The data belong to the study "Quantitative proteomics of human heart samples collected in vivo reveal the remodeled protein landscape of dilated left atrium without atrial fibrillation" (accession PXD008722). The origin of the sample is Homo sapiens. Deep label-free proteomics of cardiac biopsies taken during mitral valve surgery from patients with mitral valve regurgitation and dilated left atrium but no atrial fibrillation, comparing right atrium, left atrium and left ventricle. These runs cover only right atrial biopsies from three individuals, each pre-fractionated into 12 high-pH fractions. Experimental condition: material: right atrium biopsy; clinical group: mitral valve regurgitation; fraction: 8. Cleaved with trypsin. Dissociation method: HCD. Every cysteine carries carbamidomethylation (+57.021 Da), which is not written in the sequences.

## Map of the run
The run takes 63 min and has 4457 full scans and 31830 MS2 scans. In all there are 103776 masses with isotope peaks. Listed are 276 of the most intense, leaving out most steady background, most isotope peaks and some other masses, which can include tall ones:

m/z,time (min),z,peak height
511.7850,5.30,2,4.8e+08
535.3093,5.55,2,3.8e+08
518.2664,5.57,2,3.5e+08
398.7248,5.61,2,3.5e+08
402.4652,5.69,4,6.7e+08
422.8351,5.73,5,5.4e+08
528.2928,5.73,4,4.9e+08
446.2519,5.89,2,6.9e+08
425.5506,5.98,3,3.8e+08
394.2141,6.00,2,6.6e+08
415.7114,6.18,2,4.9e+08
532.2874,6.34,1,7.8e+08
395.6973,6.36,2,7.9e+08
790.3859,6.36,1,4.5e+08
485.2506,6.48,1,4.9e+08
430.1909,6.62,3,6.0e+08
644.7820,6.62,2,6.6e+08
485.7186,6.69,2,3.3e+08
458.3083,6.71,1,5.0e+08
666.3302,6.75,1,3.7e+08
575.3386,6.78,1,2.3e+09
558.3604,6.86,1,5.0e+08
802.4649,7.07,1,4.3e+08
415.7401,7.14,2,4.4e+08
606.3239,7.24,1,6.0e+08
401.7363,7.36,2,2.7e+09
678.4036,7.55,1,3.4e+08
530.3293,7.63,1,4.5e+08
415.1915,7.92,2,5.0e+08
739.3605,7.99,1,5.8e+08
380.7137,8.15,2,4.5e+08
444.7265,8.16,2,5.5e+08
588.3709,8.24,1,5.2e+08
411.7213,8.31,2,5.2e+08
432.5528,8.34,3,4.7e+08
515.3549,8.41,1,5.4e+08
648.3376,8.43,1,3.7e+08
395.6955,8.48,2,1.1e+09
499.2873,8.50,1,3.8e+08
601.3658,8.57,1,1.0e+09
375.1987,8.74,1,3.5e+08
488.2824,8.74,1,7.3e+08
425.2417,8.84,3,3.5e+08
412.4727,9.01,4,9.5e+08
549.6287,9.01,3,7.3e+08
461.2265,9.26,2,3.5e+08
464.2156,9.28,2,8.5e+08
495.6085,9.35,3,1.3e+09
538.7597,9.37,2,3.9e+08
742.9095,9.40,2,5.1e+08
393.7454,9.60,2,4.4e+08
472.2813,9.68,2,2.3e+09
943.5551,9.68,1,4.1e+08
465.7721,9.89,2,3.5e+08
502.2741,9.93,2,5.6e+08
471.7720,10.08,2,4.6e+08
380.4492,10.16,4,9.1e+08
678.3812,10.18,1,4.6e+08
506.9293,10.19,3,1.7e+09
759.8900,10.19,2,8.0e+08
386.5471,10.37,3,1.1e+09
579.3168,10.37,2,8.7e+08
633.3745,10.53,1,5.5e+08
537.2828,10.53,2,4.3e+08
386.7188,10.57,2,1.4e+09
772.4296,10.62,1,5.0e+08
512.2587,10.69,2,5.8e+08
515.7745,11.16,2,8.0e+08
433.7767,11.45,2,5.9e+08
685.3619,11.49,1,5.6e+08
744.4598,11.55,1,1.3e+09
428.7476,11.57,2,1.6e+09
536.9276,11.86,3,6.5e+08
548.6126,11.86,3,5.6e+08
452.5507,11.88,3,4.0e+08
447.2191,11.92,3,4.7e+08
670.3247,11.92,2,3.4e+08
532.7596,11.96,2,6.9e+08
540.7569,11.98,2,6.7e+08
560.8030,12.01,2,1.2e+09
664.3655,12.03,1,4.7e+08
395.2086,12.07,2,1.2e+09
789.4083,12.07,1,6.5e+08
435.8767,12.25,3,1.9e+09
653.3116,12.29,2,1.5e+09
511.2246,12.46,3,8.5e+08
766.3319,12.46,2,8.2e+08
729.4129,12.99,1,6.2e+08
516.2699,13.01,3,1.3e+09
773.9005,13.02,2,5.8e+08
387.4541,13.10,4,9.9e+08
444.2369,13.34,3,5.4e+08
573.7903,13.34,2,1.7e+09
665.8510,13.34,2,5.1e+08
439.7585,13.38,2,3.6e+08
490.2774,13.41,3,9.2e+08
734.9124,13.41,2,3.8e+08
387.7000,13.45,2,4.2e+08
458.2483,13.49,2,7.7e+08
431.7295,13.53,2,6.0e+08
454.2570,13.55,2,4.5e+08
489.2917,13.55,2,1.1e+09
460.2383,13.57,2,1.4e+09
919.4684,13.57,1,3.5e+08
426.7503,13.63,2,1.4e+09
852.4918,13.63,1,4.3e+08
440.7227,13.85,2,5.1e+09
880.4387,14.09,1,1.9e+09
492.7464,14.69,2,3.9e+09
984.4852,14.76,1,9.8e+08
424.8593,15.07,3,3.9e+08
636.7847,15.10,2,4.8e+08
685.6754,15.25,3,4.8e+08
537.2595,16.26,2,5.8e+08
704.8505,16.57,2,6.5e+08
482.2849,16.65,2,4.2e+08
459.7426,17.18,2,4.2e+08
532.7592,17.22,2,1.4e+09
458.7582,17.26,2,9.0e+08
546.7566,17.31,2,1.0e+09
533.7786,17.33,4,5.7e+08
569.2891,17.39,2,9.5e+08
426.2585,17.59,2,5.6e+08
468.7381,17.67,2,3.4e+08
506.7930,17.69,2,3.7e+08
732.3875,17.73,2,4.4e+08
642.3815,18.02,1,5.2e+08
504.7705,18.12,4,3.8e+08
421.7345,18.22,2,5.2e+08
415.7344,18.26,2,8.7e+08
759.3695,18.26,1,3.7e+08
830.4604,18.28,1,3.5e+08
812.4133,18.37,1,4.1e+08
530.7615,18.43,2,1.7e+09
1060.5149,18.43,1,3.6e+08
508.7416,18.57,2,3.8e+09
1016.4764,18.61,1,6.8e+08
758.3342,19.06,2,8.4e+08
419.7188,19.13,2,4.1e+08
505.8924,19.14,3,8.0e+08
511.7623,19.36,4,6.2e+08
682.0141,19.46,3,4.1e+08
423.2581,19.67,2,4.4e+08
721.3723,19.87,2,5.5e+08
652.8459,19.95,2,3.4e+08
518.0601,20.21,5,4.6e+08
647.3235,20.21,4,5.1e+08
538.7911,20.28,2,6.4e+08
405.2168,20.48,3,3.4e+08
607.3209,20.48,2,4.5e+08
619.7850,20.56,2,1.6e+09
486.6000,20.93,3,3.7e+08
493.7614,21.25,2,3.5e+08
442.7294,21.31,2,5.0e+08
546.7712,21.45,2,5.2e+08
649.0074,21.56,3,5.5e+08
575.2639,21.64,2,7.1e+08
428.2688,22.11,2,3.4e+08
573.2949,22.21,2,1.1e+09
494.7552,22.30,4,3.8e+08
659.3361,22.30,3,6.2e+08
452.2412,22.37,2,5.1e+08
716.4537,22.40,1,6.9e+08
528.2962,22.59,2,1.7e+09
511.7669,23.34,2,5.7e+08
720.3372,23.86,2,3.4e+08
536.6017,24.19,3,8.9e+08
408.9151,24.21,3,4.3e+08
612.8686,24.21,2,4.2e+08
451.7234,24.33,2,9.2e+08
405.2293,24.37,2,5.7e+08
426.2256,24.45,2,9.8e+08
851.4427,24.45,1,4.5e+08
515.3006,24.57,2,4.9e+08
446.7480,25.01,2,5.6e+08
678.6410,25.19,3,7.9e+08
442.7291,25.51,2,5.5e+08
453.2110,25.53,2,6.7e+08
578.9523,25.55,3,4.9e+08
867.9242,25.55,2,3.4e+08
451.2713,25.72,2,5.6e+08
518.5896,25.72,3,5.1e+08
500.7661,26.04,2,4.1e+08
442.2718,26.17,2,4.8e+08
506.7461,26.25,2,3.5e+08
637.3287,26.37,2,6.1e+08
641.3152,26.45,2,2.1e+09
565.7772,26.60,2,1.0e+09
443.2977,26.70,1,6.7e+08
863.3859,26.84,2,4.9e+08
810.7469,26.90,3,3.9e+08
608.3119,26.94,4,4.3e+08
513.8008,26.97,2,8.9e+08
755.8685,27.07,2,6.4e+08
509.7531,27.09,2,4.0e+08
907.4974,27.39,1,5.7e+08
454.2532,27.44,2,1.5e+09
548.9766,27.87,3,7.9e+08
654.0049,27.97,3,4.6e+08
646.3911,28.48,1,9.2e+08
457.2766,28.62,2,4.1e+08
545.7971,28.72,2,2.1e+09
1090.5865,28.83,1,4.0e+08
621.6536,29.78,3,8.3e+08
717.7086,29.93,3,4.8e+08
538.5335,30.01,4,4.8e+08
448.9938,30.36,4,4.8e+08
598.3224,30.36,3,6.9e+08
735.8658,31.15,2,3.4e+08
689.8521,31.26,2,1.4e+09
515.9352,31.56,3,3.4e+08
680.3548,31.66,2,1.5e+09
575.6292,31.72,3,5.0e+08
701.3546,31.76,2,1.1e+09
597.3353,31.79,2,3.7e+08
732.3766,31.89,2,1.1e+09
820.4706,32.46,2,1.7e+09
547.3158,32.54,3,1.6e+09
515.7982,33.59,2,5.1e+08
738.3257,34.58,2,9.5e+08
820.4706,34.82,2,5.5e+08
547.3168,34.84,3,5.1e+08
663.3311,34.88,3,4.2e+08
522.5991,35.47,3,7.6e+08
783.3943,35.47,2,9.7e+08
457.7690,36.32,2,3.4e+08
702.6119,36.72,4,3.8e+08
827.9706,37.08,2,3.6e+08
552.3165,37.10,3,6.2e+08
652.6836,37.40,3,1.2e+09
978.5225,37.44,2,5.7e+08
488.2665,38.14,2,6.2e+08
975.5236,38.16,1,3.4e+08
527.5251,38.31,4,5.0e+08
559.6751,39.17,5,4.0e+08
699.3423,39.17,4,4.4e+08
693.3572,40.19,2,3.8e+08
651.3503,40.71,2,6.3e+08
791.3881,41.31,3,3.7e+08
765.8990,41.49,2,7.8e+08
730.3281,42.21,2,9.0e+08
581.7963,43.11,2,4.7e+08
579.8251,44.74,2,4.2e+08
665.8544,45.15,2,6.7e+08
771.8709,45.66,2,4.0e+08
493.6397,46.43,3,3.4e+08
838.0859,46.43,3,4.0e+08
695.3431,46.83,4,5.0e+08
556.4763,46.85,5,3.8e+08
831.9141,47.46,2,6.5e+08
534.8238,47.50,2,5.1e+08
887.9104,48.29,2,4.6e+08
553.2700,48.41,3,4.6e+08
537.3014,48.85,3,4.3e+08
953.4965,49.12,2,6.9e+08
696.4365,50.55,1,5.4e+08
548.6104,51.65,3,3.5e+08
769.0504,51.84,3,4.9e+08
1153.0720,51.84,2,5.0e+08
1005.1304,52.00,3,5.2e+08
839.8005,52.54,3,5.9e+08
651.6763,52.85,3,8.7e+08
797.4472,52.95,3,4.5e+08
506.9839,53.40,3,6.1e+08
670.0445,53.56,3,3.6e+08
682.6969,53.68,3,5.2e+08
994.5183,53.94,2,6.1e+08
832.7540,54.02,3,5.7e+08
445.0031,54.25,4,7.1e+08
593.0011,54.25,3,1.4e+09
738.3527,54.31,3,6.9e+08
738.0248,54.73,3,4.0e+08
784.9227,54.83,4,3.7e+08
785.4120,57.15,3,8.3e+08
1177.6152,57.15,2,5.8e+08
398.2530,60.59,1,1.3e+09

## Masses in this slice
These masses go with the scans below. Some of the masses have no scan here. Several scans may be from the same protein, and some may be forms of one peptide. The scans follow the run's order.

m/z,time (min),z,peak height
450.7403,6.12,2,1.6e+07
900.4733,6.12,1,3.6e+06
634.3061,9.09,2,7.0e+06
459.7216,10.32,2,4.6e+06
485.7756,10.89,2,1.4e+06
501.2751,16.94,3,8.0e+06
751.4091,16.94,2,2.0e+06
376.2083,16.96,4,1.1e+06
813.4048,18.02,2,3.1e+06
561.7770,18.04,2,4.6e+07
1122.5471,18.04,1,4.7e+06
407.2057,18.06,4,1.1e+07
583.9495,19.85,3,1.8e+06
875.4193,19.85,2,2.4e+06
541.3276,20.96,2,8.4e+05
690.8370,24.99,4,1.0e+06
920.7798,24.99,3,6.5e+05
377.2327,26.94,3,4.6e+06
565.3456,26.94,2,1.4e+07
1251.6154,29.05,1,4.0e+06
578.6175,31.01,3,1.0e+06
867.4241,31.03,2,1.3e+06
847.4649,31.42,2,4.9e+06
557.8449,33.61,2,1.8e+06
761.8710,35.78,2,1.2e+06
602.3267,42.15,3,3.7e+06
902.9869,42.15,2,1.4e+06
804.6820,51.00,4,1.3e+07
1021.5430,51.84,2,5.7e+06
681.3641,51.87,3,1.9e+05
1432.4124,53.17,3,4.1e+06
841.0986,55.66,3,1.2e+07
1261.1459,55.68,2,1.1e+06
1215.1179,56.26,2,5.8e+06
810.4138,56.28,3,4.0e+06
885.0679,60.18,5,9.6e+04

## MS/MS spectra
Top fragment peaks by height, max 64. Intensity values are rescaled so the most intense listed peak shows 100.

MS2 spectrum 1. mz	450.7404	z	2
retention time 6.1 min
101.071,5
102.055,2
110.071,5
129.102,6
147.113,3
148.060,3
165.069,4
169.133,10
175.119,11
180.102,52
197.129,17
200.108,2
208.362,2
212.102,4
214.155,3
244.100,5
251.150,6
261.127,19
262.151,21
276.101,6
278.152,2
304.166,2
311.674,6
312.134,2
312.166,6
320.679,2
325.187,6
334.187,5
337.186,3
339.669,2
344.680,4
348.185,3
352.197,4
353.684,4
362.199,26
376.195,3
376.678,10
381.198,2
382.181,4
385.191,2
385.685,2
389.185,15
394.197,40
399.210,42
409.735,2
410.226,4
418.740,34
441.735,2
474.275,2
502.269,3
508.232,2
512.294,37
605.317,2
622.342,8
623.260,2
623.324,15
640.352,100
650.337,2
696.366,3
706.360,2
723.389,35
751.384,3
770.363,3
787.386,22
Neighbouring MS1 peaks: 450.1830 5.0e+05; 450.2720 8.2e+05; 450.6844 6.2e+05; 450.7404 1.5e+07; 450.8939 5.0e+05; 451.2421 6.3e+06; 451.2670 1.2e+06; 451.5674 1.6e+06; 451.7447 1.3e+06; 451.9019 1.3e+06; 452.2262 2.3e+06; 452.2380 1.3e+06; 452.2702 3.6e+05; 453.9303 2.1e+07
Potential peptides: {"IM[Oxidation]QIHSR": "near certain"}
Protein: 26S proteasome regulatory subunit 6A (PSMC3, P17980)
Matched peaks: 101.07 imm(Q), 110.07 imm(H), 175.12 y1+, 197.13 b2-CH4SO+, 251.15 IH internal, 261.13 b2+, 262.15 y2+, 276.10 M[Oxidation]Q internal, 311.67 y5-H2O++, 312.17 y5-NH3++, 320.68 y5++, 325.19 b3-CH4SO+, 362.20 y6-CH4SO++, 381.20 y3-H2O+, 382.18 y3-NH3+, 385.19 y6-H2O++, 385.69 y6-NH3++, 389.19 b3+, 394.20 y6++, 399.21 y3+, 418.74 parent-CH4SO++, 441.74 parent-H2O++, 474.28 a4+, 502.27 b4+, 512.29 y4+, 622.34 y5-H2O+, 623.32 y5-NH3+, 640.35 y5+, 723.39 y6-CH4SO+, 770.36 y6-NH3+, 787.39 y6+

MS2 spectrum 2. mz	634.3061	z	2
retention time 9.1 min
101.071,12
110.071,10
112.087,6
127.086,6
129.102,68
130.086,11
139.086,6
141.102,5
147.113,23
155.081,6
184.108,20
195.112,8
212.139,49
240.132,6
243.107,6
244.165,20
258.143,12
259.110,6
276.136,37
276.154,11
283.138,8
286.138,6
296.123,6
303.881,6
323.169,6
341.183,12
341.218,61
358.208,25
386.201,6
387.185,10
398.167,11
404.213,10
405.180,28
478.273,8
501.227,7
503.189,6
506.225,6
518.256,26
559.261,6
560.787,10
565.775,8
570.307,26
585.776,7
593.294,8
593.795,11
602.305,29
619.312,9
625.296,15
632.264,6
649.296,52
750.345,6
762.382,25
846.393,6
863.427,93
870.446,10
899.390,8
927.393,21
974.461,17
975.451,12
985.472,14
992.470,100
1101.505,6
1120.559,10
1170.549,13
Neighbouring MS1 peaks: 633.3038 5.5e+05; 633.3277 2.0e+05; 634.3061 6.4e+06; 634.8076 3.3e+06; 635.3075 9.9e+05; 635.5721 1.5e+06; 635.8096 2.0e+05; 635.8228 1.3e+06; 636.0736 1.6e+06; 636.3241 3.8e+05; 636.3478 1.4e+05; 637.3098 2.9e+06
Potential peptides: none found

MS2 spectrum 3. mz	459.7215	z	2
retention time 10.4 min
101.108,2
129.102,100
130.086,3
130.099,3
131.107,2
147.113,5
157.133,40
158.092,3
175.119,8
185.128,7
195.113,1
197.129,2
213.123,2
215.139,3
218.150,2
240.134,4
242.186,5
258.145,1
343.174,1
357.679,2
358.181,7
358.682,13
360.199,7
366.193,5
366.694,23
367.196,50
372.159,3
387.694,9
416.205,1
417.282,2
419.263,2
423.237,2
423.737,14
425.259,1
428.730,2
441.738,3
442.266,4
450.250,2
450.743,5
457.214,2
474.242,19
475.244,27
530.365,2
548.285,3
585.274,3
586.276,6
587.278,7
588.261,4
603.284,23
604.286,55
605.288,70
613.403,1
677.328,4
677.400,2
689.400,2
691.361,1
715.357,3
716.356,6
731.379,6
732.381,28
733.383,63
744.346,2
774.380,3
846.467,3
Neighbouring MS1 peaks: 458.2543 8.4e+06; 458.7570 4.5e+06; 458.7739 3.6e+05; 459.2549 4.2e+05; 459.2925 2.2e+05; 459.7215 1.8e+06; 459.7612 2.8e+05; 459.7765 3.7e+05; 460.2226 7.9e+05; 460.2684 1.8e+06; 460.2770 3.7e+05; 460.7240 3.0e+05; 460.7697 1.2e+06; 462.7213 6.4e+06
Potential peptides: {"SGPECGLAK": "very likely"}
Protein: ADAMTS-like protein 2 (ADAMTSL2, Q86TH1)
Matched peaks: 101.11 imm(K), 129.10 y1-H2O+, 130.09 y1-NH3+, 147.11 y1+, 218.15 y2+, 387.69 y7++, 416.21 y8++, 548.29 y5+, 677.33 y6+, 774.38 y7+

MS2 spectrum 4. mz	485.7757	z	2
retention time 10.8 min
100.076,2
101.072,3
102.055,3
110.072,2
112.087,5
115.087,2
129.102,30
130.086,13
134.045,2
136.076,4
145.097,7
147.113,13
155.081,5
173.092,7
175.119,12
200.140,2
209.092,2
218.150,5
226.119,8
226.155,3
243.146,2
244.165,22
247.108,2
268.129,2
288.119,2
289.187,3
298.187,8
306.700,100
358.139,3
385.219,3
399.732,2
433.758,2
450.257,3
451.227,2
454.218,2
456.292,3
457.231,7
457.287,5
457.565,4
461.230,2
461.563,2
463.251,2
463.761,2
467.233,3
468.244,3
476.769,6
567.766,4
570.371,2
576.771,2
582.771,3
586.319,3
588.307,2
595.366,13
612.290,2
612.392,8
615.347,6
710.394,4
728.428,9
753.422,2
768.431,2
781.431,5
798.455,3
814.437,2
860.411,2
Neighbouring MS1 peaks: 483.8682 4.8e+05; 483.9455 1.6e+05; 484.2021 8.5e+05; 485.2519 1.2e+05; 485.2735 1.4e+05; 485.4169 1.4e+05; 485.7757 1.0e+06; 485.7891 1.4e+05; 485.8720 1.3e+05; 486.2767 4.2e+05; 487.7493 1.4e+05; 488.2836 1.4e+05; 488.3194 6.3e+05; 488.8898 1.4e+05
Potential peptides: {"ATADPLRAR": "very likely"}
Protein: Sorbin and SH3 domain-containing protein 1 (SORBS1, Q9BX66)
Matched peaks: 112.09 imm(R-NH3), 145.10 a2+, 155.08 b2-H2O+, 173.09 b2+, 175.12 y1+, 226.12 b3-H2O+, 288.12 TAD internal, 298.19 y5-NH3++, 306.70 y5++, 399.73 y7++, 450.26 y8++, 476.77 parent-H2O++, 595.37 y5-NH3+, 612.39 y5+, 710.39 y6-NH3+, 781.43 y7-NH3+, 798.46 y7+

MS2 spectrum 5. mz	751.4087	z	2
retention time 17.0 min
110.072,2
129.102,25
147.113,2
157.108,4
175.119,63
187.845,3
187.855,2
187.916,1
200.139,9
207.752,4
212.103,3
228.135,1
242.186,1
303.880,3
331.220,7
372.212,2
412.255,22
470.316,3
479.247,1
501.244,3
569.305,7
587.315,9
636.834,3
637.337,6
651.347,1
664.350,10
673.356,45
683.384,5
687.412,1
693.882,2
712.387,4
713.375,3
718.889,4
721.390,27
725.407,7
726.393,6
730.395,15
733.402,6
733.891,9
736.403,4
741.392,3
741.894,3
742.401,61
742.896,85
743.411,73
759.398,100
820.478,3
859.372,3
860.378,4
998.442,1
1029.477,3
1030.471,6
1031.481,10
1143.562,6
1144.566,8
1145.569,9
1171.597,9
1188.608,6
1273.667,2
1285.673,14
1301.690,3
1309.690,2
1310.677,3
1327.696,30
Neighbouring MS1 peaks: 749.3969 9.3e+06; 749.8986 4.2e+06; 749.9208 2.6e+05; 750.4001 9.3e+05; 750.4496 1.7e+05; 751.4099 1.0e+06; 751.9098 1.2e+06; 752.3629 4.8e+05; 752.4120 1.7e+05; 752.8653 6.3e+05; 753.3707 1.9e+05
Potential peptides: {"RLSSLSDPVSERR": "very likely"}
Protein: Sorbin and SH3 domain-containing protein 1 (SORBS1, Q9BX66)
Matched peaks: 157.11 y1-H2O+, 175.12 y1+, 331.22 y2+, 372.21 y6++, 569.31 PVSER internal, 664.35 b12++, 673.36 y12++, 725.41 y6-H2O+, 726.39 y6-NH3+, 741.39 b7-H2O+, 742.40 parent-H2O++, 742.90 parent-NH3++, 743.41 y6+, 759.40 b7+, 1171.60 b11+, 1309.69 b12-H2O+, 1310.68 b12-NH3+, 1327.70 b12+

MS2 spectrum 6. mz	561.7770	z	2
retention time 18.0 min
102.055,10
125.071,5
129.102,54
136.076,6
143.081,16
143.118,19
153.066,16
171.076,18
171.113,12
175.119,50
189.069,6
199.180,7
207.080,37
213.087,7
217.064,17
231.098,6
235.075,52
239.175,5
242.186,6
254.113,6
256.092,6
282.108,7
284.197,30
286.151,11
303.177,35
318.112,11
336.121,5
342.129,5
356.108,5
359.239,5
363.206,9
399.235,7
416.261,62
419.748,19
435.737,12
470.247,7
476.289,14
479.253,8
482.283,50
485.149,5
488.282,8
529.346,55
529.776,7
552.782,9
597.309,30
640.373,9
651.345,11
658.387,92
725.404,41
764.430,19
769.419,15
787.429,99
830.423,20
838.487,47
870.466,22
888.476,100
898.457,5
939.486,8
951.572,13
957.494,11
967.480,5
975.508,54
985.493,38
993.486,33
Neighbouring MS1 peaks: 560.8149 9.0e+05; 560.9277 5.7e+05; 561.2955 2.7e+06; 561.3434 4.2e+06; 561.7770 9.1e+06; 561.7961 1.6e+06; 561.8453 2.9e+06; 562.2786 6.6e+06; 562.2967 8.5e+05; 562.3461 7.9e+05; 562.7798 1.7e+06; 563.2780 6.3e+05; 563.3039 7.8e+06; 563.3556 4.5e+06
Potential peptides: {"M[Oxidation]STEEIIQR": "near certain"}
Protein: 26S proteasome regulatory subunit 6A (PSMC3, P17980)
Matched peaks: 102.06 imm(E), 171.08 b2-CH4SO+, 175.12 y1+, 207.08 a2+, 213.09 TE-H2O internal, 217.06 b2-H2O+, 231.10 TE internal, 235.08 b2+, 286.15 y2-NH3+, 303.18 y2+, 318.11 b3-H2O+, 336.12 b3+, 399.24 y3-NH3+, 416.26 y3+, 435.74 y7-H2O++, 479.25 y8-H2O++, 529.35 y4+, 529.78 parent-CH4SO++, 640.37 y5-H2O+, 658.39 y5+, 769.42 y6-H2O+, 787.43 y6+, 870.47 y7-H2O+, 888.48 y7+, 957.49 y8-H2O+, 975.51 y8+
Probably co-isolated: GLILKDHGIR, 2+, precursor 561.34. Ions: 171.11 b2+, 284.20 b3+, 482.28 y4+, 597.31 y5+, 725.40 y6+, 838.49 y7+, 951.57 y8+

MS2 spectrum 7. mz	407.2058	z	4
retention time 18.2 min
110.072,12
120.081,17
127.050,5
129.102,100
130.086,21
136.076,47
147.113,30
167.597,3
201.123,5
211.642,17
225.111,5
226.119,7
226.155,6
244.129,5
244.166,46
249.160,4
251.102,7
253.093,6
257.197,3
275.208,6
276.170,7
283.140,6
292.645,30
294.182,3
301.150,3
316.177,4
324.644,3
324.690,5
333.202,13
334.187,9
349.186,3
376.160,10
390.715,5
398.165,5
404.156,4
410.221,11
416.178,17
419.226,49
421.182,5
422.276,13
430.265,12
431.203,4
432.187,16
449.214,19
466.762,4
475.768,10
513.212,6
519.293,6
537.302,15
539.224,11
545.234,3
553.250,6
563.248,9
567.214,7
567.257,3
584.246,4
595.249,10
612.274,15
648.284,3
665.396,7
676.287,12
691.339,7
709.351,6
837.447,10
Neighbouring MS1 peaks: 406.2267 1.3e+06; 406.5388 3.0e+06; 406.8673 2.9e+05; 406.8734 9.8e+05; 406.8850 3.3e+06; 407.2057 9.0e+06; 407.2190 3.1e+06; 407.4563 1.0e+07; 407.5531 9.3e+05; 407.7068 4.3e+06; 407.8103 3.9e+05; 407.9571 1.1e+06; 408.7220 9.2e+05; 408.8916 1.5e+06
Potential peptides: {"M[Oxidation]LHDYIGDKDFKK": "near certain"}
Protein: Puromycin-sensitive aminopeptidase (NPEPPS, P55786) (or a close relative)
Matched peaks: 110.07 imm(H), 120.08 imm(F), 129.10 y1-H2O+, 130.09 y1-NH3+, 136.08 imm(Y), 147.11 y1+, 211.64 y3++, 244.13 DK internal, 253.09 HD internal, 257.20 y2-H2O+, 275.21 y2+, 276.17 FK internal, 301.15 GDK internal, 324.69 y5-NH3++, 333.20 y5++, 334.19 b3-CH4SO+, 390.72 y6++, 410.22 y7-H2O++, 416.18 GDKD internal, 419.23 y7++, 422.28 y3+, 449.21 b4-CH4SO+, 466.76 y8-H2O++, 475.77 y8++, 513.21 b4+, 519.29 y4-H2O+, 537.30 y4+, 612.27 b5-CH4SO+, 665.40 y5+, 837.45 y7+

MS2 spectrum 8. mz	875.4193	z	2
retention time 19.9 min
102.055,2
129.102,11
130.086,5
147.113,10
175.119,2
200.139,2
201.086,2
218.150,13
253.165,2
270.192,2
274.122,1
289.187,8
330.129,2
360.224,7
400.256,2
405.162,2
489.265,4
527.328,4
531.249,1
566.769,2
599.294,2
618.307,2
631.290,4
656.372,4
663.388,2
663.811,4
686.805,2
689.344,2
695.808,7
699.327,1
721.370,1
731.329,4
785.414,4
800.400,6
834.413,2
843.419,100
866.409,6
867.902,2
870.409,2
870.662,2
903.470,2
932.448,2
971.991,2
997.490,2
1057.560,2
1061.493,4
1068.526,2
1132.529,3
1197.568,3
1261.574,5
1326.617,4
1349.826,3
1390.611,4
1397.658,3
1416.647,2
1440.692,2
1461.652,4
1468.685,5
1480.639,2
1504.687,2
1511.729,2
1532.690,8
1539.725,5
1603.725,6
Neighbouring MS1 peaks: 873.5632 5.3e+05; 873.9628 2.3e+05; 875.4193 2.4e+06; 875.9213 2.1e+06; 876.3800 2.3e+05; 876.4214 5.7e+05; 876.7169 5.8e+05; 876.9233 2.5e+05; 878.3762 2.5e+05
Potential peptides: {"LRSAVEEM[Oxidation]EAEEAAAK": "near certain"}
Protein: Dickkopf-related protein 3 (DKK3, Q9UBP4)
Matched peaks: 102.06 imm(E), 129.10 y1-H2O+, 130.09 y1-NH3+, 147.11 y1+, 200.14 y2-H2O+, 201.09 EA internal, 218.15 y2+, 253.17 b2-NH3+, 270.19 b2+, 289.19 y3+, 330.13 EAE internal, 360.22 y4+, 489.27 y5+, 527.33 b5+, 531.25 b9++, 566.77 b10++, 618.31 y6+, 631.29 b11++, 656.37 b6+, 686.81 b12-H2O++, 689.34 y7+, 695.81 b12++, 731.33 b13++, 785.41 b7+, 843.42 parent-CH4SO++, 866.41 parent-H2O++, 932.45 b8+, 997.49 b9-CH4SO+, 1061.49 b9+, 1068.53 b10-CH4SO+, 1132.53 b10+, 1197.57 b11-CH4SO+, 1261.57 b11+, 1326.62 b12-CH4SO+, 1390.61 b12+, 1397.66 b13-CH4SO+, 1416.65 y14-CH4SO+, 1461.65 b13+, 1468.69 b14-CH4SO+, 1480.64 y14+, 1504.69 a14+, 1532.69 b14+, 1539.73 b15-CH4SO+, 1603.73 b15+

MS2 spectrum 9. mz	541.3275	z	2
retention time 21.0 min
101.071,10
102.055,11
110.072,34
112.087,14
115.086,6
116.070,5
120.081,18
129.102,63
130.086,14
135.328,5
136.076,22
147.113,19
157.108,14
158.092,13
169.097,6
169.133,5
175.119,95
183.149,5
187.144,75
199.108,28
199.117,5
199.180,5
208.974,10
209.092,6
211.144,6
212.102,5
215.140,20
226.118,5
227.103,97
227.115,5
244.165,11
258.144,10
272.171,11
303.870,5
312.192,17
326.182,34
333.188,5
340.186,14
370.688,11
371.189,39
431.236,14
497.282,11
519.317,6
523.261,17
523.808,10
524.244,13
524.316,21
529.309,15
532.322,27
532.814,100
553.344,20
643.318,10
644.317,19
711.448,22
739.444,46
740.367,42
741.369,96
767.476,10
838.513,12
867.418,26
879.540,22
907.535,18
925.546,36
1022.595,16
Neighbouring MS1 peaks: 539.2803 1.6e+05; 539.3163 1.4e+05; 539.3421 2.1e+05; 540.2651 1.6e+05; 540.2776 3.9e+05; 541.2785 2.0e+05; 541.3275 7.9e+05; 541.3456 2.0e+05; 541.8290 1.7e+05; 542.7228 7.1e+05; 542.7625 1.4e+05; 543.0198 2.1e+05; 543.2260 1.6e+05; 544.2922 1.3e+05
Potential peptides: {"RSATLPLPAR": "near certain"}
Protein: Sorbin and SH3 domain-containing protein 1 (SORBS1, Q9BX66)
Matched peaks: 112.09 imm(R-NH3), 157.11 y1-H2O+, 158.09 y1-NH3+, 175.12 y1+, 227.12 b2-NH3+, 312.19 TLP internal, 326.18 y3-NH3+, 529.31 b5+, 532.32 parent-H2O++, 532.81 parent-NH3++, 553.34 y5+, 711.45 a7+, 739.44 b7+, 767.48 y7+, 838.51 y8+, 879.54 a9+, 907.54 b9+, 925.55 y9+

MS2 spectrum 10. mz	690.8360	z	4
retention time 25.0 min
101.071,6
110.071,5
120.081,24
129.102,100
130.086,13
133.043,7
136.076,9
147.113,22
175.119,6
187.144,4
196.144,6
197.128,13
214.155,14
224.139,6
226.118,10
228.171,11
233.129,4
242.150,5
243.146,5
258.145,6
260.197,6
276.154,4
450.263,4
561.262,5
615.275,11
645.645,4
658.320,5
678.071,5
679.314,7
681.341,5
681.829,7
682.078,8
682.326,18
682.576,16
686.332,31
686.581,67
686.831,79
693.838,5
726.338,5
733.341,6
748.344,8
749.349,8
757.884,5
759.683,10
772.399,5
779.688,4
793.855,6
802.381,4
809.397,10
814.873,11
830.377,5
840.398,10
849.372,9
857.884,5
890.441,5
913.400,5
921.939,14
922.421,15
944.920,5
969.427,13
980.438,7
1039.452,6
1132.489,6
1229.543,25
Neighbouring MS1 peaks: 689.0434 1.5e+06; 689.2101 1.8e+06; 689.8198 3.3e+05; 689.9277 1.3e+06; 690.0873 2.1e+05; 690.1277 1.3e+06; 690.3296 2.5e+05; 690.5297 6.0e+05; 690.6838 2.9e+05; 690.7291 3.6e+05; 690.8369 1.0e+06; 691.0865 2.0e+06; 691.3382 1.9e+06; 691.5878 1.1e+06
Potential peptides: {"QLNKGTFKEQNDKPYCQNCFLK": "near certain"}
Protein: Paxillin (PXN, P49023)
Matched peaks: 101.07 a1+, 120.08 imm(F), 129.10 y1-H2O+, 130.09 y1-NH3+, 133.04 imm(C(cam)), 136.08 imm(Y), 147.11 y1+, 214.16 a2+, 224.14 b2-H2O+, 242.15 b2+, 243.15 NK internal, 258.15 KE internal, 260.20 y2+, 450.26 b8-H2O++, 615.28 y9++, 679.31 y10++, 681.34 y5+, 686.33 parent-H2O++++, 686.58 parent-NH3++++, 686.83 parent-NH3++++ iso1, 693.84 b12-NH3++, 757.88 b13-NH3++, 759.68 y18+++, 772.40 b7-NH3+, 793.86 y12++, 802.38 y19+++, 809.40 y6+, 840.40 y20+++, 849.37 y13-NH3++, 857.88 y13++, 913.40 y14-H2O++, 922.42 y14++, 969.43 y7+, 1132.49 y8+, 1229.54 y9+

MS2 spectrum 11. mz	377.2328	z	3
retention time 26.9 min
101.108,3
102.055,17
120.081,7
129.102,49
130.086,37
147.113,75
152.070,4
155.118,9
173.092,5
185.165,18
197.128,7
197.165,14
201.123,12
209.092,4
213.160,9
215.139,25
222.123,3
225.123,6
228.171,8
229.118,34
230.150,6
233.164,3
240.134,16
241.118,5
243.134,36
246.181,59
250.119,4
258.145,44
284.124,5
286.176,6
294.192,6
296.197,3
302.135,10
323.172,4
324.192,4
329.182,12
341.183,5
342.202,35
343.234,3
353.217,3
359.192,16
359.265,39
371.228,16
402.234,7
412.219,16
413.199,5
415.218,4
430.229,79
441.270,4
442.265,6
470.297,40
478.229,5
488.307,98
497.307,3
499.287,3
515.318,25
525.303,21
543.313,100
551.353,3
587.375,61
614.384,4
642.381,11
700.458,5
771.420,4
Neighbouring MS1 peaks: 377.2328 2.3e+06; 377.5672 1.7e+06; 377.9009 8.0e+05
Potential peptides: {"AGIISTVEVLK": "very likely", "AGIISTVELVK": "long shot"}
Two adjacent residues could be the other way round.
Protein: Puromycin-sensitive aminopeptidase (NPEPPS, P55786)
Matched peaks for the leading candidate: 101.11 imm(K), 102.06 imm(E), 129.10 y1-H2O+, 130.09 y1-NH3+, 147.11 y1+, 185.17 VL-CO internal, 201.12 IS internal, 213.16 VL internal, 229.12 VE internal, 294.19 y5++, 324.19 EVL-H2O internal, 342.20 EVL internal, 359.27 y3+, 371.23 parent-H2O+++, 441.27 VEVL internal, 442.27 b5+, 470.30 y4-H2O+, 488.31 y4+, 515.32 a6+, 525.30 b6-H2O+, 543.31 b6+, 587.38 y5+, 614.38 a7+, 642.38 b7+, 771.42 b8+

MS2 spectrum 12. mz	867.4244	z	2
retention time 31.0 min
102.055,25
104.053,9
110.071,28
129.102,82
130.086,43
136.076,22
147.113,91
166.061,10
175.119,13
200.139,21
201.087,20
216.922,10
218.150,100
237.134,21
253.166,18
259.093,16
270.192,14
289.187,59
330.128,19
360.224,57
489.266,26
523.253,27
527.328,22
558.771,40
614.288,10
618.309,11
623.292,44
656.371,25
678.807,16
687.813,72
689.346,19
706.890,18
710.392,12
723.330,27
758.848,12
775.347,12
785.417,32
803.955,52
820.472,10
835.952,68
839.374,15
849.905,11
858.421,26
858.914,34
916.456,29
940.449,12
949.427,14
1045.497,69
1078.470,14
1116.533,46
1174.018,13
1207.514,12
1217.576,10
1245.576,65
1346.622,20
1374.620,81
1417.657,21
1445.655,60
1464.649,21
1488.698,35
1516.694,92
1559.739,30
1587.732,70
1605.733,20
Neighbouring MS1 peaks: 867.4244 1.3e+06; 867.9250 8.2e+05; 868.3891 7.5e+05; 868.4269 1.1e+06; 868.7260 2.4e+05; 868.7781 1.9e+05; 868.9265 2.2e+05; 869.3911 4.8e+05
Relative to scan 8, the neutral mass is about 15.99 Da lighter. Recurring here: scan 8's b7+, y1+, y2+, y3+, y4+, y5+, y6+ and y7+. Moved by the same mass, divided by the ion's charge: that scan's b8+ to 916.46, b9+ to 1045.50, b9++ to 523.25, b10+ to 1116.53, b10++ to 558.77.
Potential peptides: {"LRSAVEEMEAEEAAAK": "near certain"}
Protein: Dickkopf-related protein 3 (DKK3, Q9UBP4)
Matched peaks: 102.06 imm(E), 104.05 imm(M), 129.10 y1-H2O+, 130.09 y1-NH3+, 147.11 y1+, 200.14 y2-H2O+, 201.09 EA internal, 218.15 y2+, 253.17 b2-NH3+, 259.09 EE internal, 270.19 b2+, 289.19 y3+, 330.13 EAE internal, 360.22 y4+, 489.27 y5+, 523.25 b9++, 527.33 b5+, 558.77 b10++, 614.29 b11-H2O++, 618.31 y6+, 623.29 b11++, 656.37 b6+, 678.81 b12-H2O++, 687.81 b12++, 689.35 y7+, 723.33 b13++, 758.85 b14++, 785.42 b7+, 858.42 parent-H2O++, 858.91 parent-NH3++, 916.46 b8+, 949.43 y9+, 1045.50 b9+, 1078.47 y10+, 1116.53 b10+, 1207.51 y11+, 1217.58 a11+, 1245.58 b11+, 1346.62 a12+, 1374.62 b12+, 1417.66 a13+, 1445.66 b13+, 1464.65 y14+, 1488.70 a14+, 1516.69 b14+, 1559.74 a15+, 1587.73 b15+

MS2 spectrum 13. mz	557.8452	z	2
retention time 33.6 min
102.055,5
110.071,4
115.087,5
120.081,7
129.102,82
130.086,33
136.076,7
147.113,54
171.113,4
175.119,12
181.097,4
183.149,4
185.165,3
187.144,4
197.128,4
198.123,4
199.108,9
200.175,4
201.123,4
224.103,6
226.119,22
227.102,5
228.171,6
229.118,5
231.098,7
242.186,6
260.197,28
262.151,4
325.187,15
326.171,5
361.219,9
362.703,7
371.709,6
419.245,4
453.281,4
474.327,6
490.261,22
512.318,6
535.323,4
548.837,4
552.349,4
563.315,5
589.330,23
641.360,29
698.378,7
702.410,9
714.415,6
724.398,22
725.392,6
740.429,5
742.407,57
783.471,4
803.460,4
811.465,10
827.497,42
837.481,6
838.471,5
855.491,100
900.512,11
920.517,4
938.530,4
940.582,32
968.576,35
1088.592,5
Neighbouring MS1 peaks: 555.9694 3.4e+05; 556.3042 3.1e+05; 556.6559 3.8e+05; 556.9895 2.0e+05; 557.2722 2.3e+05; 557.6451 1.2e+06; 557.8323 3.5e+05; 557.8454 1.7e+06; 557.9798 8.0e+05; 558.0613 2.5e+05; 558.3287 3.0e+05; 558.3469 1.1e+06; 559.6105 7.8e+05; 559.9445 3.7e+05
Potential peptides: {"REILETLIK": "near certain"}
Protein: Glutamine--fructose-6-phosphate aminotransferase [isomerizing] 1 (GFPT1, Q06210)
Matched peaks: 102.06 imm(E), 129.10 y1-H2O+, 130.09 y1-NH3+, 147.11 y1+, 231.10 ET internal, 242.19 y2-H2O+, 260.20 y2+, 362.70 b6-H2O++, 371.71 b6++, 419.25 b7-H2O++, 474.33 y4+, 512.32 b4+, 548.84 parent-H2O++, 641.36 b5+, 714.42 a6+, 724.40 b6-H2O+, 742.41 b6+, 827.50 a7+, 837.48 b7-H2O+, 838.47 b7-NH3+, 855.49 b7+, 940.58 a8+, 968.58 b8+

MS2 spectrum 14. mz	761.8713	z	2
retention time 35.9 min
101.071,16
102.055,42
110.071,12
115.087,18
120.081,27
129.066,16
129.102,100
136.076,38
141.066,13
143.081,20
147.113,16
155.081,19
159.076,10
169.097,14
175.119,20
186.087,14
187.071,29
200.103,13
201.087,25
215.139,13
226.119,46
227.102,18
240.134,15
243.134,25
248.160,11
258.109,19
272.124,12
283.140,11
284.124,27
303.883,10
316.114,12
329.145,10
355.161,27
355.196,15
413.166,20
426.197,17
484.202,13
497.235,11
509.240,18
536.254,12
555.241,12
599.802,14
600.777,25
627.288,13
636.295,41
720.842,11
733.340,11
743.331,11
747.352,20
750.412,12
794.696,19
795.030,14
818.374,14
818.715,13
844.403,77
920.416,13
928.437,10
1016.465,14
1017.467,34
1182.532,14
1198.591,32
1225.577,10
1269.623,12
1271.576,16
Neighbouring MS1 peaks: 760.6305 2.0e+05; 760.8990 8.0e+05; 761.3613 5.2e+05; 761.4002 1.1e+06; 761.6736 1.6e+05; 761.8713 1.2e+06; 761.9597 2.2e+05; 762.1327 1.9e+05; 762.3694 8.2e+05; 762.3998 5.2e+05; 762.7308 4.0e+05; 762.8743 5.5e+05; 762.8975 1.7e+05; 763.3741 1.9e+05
Potential peptides: unassigned

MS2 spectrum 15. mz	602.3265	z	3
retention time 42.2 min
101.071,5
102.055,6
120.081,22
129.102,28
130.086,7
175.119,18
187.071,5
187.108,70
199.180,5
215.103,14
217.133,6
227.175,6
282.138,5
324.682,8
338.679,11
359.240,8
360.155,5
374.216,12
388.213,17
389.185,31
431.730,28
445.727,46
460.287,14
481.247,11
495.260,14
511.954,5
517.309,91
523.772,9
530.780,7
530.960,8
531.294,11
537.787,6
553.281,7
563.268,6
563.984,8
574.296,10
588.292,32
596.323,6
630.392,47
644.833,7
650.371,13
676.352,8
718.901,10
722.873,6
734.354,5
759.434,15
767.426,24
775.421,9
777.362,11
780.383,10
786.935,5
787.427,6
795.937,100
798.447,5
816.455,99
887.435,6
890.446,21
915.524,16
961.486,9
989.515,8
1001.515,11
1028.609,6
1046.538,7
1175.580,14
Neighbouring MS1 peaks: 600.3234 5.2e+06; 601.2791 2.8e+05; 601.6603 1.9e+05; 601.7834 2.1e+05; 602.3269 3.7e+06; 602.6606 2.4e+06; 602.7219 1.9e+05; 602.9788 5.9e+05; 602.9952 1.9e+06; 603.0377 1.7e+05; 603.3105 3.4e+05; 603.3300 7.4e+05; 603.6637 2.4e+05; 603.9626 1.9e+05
Potential peptides: {"DVGPHRDLVGELGTALR": "near certain"}
Protein: Tissue alpha-L-fucosidase (FUCA1, P04066)
Matched peaks: 102.06 imm(E), 175.12 y1+, 187.07 GE internal, 187.11 a2+, 215.10 b2+, 359.24 y3+, 389.19 b7++, 445.73 b8++, 460.29 y4+, 495.26 b9++, 511.95 y14+++, 517.31 y5+, 523.77 b10++, 530.96 y15+++, 531.29 y15+++ iso1, 563.98 y16+++, 588.29 b11++, 596.32 parent-H2O+++, 630.39 y6+, 644.83 b12++, 650.37 y12++, 718.90 y13++, 759.43 y7+, 767.43 y14++, 777.36 b7+, 786.94 y15-H2O++, 787.43 y15-NH3++, 795.94 y15++, 798.45 y8-H2O+, 816.46 y8+, 890.45 b8+, 915.52 y9+, 989.52 b9+, 1028.61 y10+, 1046.54 b10+, 1175.58 b11+

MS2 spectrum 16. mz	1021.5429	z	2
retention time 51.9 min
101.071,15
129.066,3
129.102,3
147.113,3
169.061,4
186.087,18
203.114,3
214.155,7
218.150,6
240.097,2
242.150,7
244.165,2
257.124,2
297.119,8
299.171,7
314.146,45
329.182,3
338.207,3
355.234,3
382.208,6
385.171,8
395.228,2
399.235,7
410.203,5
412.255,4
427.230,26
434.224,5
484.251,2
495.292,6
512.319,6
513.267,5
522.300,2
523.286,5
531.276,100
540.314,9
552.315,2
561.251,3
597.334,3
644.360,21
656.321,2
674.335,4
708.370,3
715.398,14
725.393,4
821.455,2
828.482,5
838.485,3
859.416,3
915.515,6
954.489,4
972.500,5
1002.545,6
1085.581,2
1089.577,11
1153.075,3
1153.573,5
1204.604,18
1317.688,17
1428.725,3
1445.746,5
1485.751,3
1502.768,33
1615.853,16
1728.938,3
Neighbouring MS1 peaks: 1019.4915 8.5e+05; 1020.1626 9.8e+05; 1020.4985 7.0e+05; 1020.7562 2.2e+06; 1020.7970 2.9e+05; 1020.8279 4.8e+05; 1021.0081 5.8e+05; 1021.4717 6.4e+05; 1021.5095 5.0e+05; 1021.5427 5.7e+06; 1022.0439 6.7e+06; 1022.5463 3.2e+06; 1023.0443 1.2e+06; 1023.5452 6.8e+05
Potential peptides: {"GQQILGQLDSSSLALPSEAK": "near certain"}
Protein: Plakophilin-2 (PKP2, Q99959)
Matched peaks: 101.07 imm(Q), 129.10 y1-H2O+, 147.11 y1+, 169.06 b2-NH3+, 186.09 b2+, 214.16 QI-CO internal, 218.15 y2+, 242.15 QI internal, 257.12 QQ internal, 297.12 b3-NH3+, 299.17 LGQ internal, 314.15 b3+, 329.18 y3-H2O+, 355.23 QIL internal, 385.17 PSEA internal, 399.24 a4+, 410.20 b4-NH3+, 412.26 QILG internal, 427.23 b4+, 434.22 y4+, 512.32 a5+, 513.27 y5-H2O+, 522.30 b5-H2O+, 523.29 b5-NH3+, 531.28 y5+, 540.31 b5+, 597.33 b6+, 644.36 y6+, 708.37 b7-NH3+, 715.40 y7+, 725.39 b7+, 821.46 b8-NH3+, 828.48 y8+, 838.49 b8+, 915.52 y9+, 1002.55 y10+, 1089.58 y11+, 1204.60 y12+, 1317.69 y13+, 1428.73 y14-NH3+, 1445.75 y14+, 1485.75 y15-NH3+, 1502.77 y15+, 1615.85 y16+, 1728.94 y17+

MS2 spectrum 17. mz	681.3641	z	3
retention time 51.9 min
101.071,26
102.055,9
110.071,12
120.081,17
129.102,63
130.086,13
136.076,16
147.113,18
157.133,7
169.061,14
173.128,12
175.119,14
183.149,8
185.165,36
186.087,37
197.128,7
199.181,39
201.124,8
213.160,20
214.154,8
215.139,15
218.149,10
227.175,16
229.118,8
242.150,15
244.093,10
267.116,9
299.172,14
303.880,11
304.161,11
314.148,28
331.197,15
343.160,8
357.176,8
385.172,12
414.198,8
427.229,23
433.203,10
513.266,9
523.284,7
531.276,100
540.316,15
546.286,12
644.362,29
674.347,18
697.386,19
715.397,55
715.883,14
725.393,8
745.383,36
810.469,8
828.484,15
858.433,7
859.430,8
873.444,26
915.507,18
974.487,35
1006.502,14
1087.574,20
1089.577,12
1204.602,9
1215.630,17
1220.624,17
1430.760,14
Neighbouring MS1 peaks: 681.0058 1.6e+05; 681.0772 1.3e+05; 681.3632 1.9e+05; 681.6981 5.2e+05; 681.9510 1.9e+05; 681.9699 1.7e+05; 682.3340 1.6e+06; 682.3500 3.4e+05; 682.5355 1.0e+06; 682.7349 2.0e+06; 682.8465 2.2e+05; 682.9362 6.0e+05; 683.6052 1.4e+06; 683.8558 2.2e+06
The same neutral mass as scan 16, at another charge and at about the same time. Recurring here: scan 16's y2+, y5+, y6+, y7+, y8+, y9+, y11+ and y12+.
Potential peptides: {"GQQILGQLDSSSLALPSEAK": "near certain"}
Protein: Plakophilin-2 (PKP2, Q99959)
Matched peaks: 101.07 imm(Q), 102.06 imm(E), 129.10 y1-H2O+, 130.09 y1-NH3+, 147.11 y1+, 169.06 b2-NH3+, 186.09 b2+, 201.12 y2-NH3+, 218.15 y2+, 299.17 LGQ internal, 314.15 b3+, 357.18 QLD internal, 385.17 PSEA internal, 414.20 GQLD internal, 427.23 b4+, 513.27 y5-H2O+, 523.28 b5-NH3+, 531.28 y5+, 540.32 b5+, 644.36 y6+, 697.39 y7-H2O+, 715.40 y7+, 725.39 b7+, 810.47 y8-H2O+, 828.48 y8+, 915.51 y9+, 1089.58 y11+, 1204.60 y12+

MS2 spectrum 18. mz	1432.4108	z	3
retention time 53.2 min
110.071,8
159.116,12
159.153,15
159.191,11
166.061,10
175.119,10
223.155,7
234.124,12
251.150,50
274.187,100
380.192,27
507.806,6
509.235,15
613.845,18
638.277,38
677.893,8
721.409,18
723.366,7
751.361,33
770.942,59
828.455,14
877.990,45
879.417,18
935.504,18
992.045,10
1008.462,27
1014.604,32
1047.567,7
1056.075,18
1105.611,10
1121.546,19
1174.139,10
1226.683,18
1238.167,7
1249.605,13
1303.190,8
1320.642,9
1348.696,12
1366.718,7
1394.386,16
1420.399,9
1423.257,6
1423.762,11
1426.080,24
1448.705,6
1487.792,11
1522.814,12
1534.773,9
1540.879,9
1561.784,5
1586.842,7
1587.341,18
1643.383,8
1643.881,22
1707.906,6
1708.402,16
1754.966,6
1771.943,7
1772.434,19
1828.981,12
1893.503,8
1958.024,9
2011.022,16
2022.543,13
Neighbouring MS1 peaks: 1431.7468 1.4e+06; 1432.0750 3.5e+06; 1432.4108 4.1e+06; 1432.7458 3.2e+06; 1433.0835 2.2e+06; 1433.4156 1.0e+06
Potential peptides: {"LHEEEIQELQAQIQEQHVQIDVDVSKPDLTAALRDVR isolated at M+2": "near certain"}
Protein: Vimentin (VIM, P08670)
Matched peaks: 110.07 imm(H), 175.12 y1+, 223.16 a2+, 251.15 b2+, 274.19 y2+, 380.19 b3+, 507.81 y9++, 509.24 b4+, 613.85 y11++, 638.28 b5+, 677.89 y12++, 721.41 y13++, 723.37 a6+, 751.36 b6+, 770.94 y14++, 828.46 y15++, 877.99 y16++, 879.42 b7+, 935.50 y17++, 992.05 y18++, 1008.46 b8+, 1014.60 y9+, 1047.57 y19-NH3++, 1056.08 y19++, 1105.61 y20++, 1121.55 b9+, 1174.14 y21++, 1226.68 y11+, 1238.17 y22++, 1249.61 b10+, 1320.64 b11+, 1366.72 y24++, 1423.26 y25++, 1423.76 y25++ iso1, 1448.71 b12+, 1522.81 y27++, 1540.88 y14+, 1561.78 b13+, 1586.84 y28++, 1587.34 y28++ iso1, 1643.38 y29++, 1643.88 y29++ iso1, 1707.91 y30++, 1708.40 y30++ iso1, 1754.97 y16+, 1771.94 y31++, 1772.43 y31++ iso1

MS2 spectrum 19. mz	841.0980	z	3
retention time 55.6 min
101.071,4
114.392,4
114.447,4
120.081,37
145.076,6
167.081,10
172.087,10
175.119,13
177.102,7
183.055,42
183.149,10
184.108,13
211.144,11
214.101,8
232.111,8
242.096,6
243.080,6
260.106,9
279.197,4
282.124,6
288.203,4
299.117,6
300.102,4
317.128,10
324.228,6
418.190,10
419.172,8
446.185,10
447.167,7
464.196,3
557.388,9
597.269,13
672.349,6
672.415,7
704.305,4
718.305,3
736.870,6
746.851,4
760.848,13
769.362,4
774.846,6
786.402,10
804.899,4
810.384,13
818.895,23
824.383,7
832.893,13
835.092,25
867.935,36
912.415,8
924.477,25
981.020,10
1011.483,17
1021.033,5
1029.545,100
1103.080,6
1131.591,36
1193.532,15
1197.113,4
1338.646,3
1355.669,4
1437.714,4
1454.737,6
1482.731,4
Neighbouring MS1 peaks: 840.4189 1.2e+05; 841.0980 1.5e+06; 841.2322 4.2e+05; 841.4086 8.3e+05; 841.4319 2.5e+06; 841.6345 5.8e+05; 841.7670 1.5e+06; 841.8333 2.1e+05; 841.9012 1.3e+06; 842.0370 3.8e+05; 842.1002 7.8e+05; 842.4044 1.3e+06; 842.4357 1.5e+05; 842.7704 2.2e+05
Potential peptides: {"QMGFPLIYVEAEQVEDDRLLR": "near certain"}
Protein: Puromycin-sensitive aminopeptidase (NPEPPS, P55786)
Matched peaks: 101.07 a1+, 120.08 imm(F), 175.12 y1+, 183.15 PL-CO internal, 211.14 PL internal, 232.11 a2+, 242.10 b2-H2O+, 243.08 b2-NH3+, 260.11 b2+, 279.20 y4++, 288.20 y2+, 299.12 b3-H2O+, 300.10 b3-NH3+, 317.13 b3+, 324.23 PLI internal, 446.19 b4-H2O+, 447.17 b4-NH3+, 464.20 b4+, 557.39 y4+, 672.35 y11++, 672.42 y5+, 736.87 y12++, 786.40 y13++, 835.09 parent-H2O+++, 867.94 y14++, 924.48 y15++, 981.02 y16++, 1021.03 y17-NH3++, 1029.55 y17++, 1103.08 y18++, 1131.59 y19++, 1197.11 y20++

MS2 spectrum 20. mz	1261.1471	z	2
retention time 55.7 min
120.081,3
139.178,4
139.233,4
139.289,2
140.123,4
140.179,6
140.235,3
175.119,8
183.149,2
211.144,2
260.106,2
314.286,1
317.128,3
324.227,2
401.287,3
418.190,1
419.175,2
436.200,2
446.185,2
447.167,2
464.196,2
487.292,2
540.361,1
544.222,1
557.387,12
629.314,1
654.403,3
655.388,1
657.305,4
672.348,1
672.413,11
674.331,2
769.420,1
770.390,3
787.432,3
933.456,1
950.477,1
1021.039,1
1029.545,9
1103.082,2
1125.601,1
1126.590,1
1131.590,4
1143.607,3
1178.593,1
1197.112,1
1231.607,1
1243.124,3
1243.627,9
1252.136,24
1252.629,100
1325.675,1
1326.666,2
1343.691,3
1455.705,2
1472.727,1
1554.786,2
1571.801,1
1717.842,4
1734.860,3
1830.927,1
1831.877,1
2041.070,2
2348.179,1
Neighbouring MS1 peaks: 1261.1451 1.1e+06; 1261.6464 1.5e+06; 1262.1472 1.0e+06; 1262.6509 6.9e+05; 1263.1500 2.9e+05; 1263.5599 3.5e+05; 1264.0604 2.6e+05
The same neutral mass as scan 19, at another charge and at about the same time. The peaks in common include that scan's y1+, y4+, y5+, y11++, y17++, y18++, y19++ and y20++.
Potential peptides: {"QMGFPLIYVEAEQVEDDRLLR": "near certain"}
Protein: Puromycin-sensitive aminopeptidase (NPEPPS, P55786)
Matched peaks: 120.08 imm(F), 175.12 y1+, 183.15 PL-CO internal, 211.14 PL internal, 260.11 b2+, 317.13 b3+, 324.23 PLI internal, 401.29 y3+, 436.20 a4+, 446.19 b4-H2O+, 447.17 b4-NH3+, 464.20 b4+, 487.29 PLIY internal, 540.36 y4-NH3+, 544.22 b5-NH3+, 557.39 y4+, 654.40 y5-H2O+, 655.39 y5-NH3+, 657.31 b6-NH3+, 672.35 y11++, 672.41 y5+, 674.33 b6+, 770.39 b7-NH3+, 933.46 b8-NH3+, 950.48 b8+, 1021.04 y17-NH3++, 1029.55 y17++, 1103.08 y18++, 1125.60 y9-H2O+, 1126.59 y9-NH3+, 1131.59 y19++, 1143.61 y9+, 1178.59 b10+, 1197.11 y20++, 1231.61 b11-H2O+, 1252.14 parent-H2O++, 1252.63 parent-NH3++, 1325.68 y11-H2O+, 1326.67 y11-NH3+, 1343.69 y11+, 1455.71 y12-NH3+, 1472.73 y12+, 1554.79 y13-NH3+, 1571.80 y13+, 1830.93 y15-NH3+, 2041.07 y17-NH3+

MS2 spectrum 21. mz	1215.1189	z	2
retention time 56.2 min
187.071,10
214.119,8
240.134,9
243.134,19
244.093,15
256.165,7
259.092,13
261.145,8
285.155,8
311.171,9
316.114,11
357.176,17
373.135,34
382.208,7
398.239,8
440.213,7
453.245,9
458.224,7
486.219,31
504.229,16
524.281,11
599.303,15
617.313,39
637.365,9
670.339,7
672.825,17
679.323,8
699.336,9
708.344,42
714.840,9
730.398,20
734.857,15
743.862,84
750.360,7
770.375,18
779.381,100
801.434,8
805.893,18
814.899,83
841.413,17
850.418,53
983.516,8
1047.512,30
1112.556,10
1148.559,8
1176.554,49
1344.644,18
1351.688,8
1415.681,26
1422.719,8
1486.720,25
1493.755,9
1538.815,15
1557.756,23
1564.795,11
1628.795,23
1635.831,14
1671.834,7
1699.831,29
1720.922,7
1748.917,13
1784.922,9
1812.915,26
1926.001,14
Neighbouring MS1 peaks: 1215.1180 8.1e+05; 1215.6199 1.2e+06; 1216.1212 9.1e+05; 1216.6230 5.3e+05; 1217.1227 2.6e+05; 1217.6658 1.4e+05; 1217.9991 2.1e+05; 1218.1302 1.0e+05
Potential peptides: {"SLTEEM[Oxidation]ALREPAAAAAALLGGEEI": "near certain"}
Protein: Dickkopf-related protein 3 (DKK3, Q9UBP4)
Matched peaks: 187.07 GE internal, 214.12 AAA internal, 240.13 PAA internal, 243.13 y2-H2O+, 244.09 GGE internal, 256.17 AAL internal, 259.09 EE internal, 261.15 y2+, 285.16 AAAA internal, 311.17 PAAA internal, 316.11 GEE internal, 357.18 LGGE internal, 373.14 GGEE internal, 382.21 PAAAA internal, 453.25 PAAAAA internal, 486.22 y5-H2O+, 504.23 y5+, 599.30 y6-H2O+, 617.31 y6+, 672.83 b12++, 699.34 b13-H2O++, 708.34 b13++, 730.40 y7+, 734.86 b14-H2O++, 743.86 b14++, 770.38 b15-H2O++, 779.38 b15++, 801.43 y8+, 805.89 b16-H2O++, 814.90 b16++, 841.41 b17-H2O++, 850.42 b17++, 983.52 b9-CH4SO+, 1047.51 b9+, 1112.56 b10-CH4SO+, 1148.56 a10+, 1176.55 b10+, 1344.64 b12+, 1351.69 b13-CH4SO+, 1415.68 b13+, 1422.72 b14-CH4SO+, 1486.72 b14+, 1493.76 b15-CH4SO+, 1538.82 y16+, 1557.76 b15+, 1564.80 b16-CH4SO+, 1628.80 b16+, 1635.83 b17-CH4SO+, 1671.83 a17+, 1699.83 b17+, 1748.92 b18-CH4SO+, 1784.92 a18+, 1812.92 b18+, 1926.00 b19+

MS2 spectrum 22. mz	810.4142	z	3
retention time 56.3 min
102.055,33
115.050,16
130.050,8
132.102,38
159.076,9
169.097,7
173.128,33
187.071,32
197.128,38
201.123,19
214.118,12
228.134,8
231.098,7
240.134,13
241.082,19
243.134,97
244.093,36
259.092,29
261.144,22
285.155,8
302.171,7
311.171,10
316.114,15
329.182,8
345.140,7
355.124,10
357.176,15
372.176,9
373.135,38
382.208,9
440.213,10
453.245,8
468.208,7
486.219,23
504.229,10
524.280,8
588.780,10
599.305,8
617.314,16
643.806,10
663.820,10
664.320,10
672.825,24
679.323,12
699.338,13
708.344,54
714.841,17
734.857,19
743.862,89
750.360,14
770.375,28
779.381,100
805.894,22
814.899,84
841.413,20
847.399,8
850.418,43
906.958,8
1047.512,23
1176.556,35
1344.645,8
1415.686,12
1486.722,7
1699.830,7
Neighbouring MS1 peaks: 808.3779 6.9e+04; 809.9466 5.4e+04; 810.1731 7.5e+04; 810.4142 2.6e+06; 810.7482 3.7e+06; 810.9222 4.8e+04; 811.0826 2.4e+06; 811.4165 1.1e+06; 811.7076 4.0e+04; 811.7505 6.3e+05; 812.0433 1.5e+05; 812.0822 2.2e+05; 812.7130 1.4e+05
The same neutral mass as scan 21, at another charge and at about the same time. Shared peaks include that scan's b14++, b15++, b16++, b17+, b17++, y2+, y5+ and y6+.
Potential peptides: {"SLTEEM[Oxidation]ALREPAAAAAALLGGEEI": "near certain"}
Protein: Dickkopf-related protein 3 (DKK3, Q9UBP4)
Matched peaks: 102.06 imm(E), 115.05 GG internal, 132.10 y1+, 159.08 GE-CO internal, 169.10 PA internal, 173.13 a2+, 187.07 GE internal, 201.12 b2+, 214.12 AAA internal, 228.13 LGG internal, 231.10 TE internal, 240.13 PAA internal, 241.08 EE-H2O internal, 243.13 y2-H2O+, 244.09 GGE internal, 259.09 EE internal, 261.14 y2+, 285.16 AAAA internal, 302.17 b3+, 311.17 PAAA internal, 316.11 GEE internal, 357.18 LGGE internal, 372.18 y3-H2O+, 373.14 GGEE internal, 382.21 PAAAA internal, 453.25 PAAAAA internal, 486.22 y5-H2O+, 504.23 y5+, 588.78 b10++, 599.31 y6-H2O+, 617.31 y6+, 663.82 b12-H2O++, 664.32 b12-H2O++ iso1, 672.83 b12++, 699.34 b13-H2O++, 708.34 b13++, 734.86 b14-H2O++, 743.86 b14++, 770.38 b15-H2O++, 779.38 b15++, 805.89 b16-H2O++, 814.90 b16++, 841.41 b17-H2O++, 850.42 b17++, 906.96 b18++, 1047.51 b9+, 1176.56 b10+, 1344.65 b12+, 1415.69 b13+, 1486.72 b14+, 1699.83 b17+

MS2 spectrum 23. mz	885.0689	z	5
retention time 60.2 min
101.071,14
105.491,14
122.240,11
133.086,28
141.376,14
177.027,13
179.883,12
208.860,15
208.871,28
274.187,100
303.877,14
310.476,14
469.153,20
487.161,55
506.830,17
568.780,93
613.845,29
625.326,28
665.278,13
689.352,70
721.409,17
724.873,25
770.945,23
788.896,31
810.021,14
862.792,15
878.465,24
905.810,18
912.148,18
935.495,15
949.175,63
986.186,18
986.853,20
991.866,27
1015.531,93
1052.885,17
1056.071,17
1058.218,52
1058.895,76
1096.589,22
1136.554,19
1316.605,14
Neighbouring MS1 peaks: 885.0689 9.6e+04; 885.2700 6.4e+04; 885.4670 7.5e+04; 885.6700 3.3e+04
Potential peptides: {"KLHEEEIQELQAQIQEQHVQIDVDVSKPDLTAALRDVR": "very likely"}
Protein: Vimentin (VIM, P08670)
Matched peaks: 101.07 imm(Q), 274.19 y2+, 568.78 b9++, 613.85 y11++, 625.33 b10++, 689.35 b11++, 721.41 y13++, 724.87 b12++, 770.95 y14++, 788.90 b13++, 935.50 y17++, 949.18 y25+++, 991.87 y26+++, 1015.53 y27+++, 1056.07 y19++, 1058.22 y28+++, 1096.59 y20-H2O++, 1136.55 b9+

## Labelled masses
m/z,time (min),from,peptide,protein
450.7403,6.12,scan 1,IM[Oxidation]QIHSR,PSMC3
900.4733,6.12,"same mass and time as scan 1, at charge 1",IM[Oxidation]QIHSR,PSMC3
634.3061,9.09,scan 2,unassigned,-
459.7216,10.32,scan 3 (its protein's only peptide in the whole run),SGPECGLAK,ADAMTSL2 (rests on one peptide)
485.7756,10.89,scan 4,ATADPLRAR,SORBS1
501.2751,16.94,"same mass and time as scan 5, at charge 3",RLSSLSDPVSERR,SORBS1
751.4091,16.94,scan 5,RLSSLSDPVSERR,SORBS1
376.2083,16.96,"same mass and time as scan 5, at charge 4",RLSSLSDPVSERR,SORBS1
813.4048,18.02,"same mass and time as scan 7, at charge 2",M[Oxidation]LHDYIGDKDFKK,NPEPPS (or a close relative)
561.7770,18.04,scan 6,M[Oxidation]STEEIIQR,PSMC3
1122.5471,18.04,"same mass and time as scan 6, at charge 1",M[Oxidation]STEEIIQR,PSMC3
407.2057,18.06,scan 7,M[Oxidation]LHDYIGDKDFKK,NPEPPS (or a close relative)
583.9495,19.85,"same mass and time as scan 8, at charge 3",LRSAVEEM[Oxidation]EAEEAAAK,DKK3
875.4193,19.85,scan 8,LRSAVEEM[Oxidation]EAEEAAAK,DKK3
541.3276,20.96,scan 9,RSATLPLPAR,SORBS1
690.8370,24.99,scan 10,QLNKGTFKEQNDKPYCQNCFLK,PXN
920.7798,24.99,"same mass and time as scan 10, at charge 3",QLNKGTFKEQNDKPYCQNCFLK,PXN
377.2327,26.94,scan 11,AGIISTVEVLK,NPEPPS
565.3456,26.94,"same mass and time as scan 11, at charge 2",AGIISTVEVLK,NPEPPS
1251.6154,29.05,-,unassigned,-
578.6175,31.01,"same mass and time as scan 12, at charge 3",LRSAVEEMEAEEAAAK,DKK3
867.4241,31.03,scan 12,LRSAVEEMEAEEAAAK,DKK3
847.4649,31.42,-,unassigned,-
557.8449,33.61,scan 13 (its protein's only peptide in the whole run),REILETLIK,GFPT1 (rests on one peptide)
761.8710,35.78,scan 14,unassigned,-
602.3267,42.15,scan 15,DVGPHRDLVGELGTALR,FUCA1
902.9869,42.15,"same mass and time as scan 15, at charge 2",DVGPHRDLVGELGTALR,FUCA1
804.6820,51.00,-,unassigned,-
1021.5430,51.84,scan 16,GQQILGQLDSSSLALPSEAK,PKP2
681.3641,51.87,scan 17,GQQILGQLDSSSLALPSEAK,PKP2
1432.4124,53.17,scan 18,LHEEEIQELQAQIQEQHVQIDVDVSKPDLTAALRDVR isolated at M+2,VIM
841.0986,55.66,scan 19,QMGFPLIYVEAEQVEDDRLLR,NPEPPS
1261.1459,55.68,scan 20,QMGFPLIYVEAEQVEDDRLLR,NPEPPS
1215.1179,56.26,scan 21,SLTEEM[Oxidation]ALREPAAAAAALLGGEEI,DKK3
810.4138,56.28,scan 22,SLTEEM[Oxidation]ALREPAAAAAALLGGEEI,DKK3
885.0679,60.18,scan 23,KLHEEEIQELQAQIQEQHVQIDVDVSKPDLTAALRDVR,VIM

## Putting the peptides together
- Scans 1 and 6: 2 peptides of 26S proteasome regulatory subunit 6A (PSMC3, P17980). These scans cover residues 36-44 and 365-371 of its 439 residues.
- Scans 4, 5 and 9: 3 peptides of Sorbin and SH3 domain-containing protein 1 (SORBS1, Q9BX66). These scans cover residues 26-34, 323-335 and 494-503 of its 1292 residues.
- Scans 7, 11, 19 and 20: 3 peptides of Puromycin-sensitive aminopeptidase (NPEPPS, P55786). These scans cover residues 447-459, 500-520 and 628-638 of its 919 residues. 1 of the peptides could also come from a close relative.
- Scans 8, 12, 21 and 22: 2 peptides of Dickkopf-related protein 3 (DKK3, Q9UBP4). These scans cover residues 65-80 and 327-350 of its 350 residues.
- Scans 18 and 23: 2 peptides of Vimentin (VIM, P08670). These scans cover residues 236-273 of its 466 residues.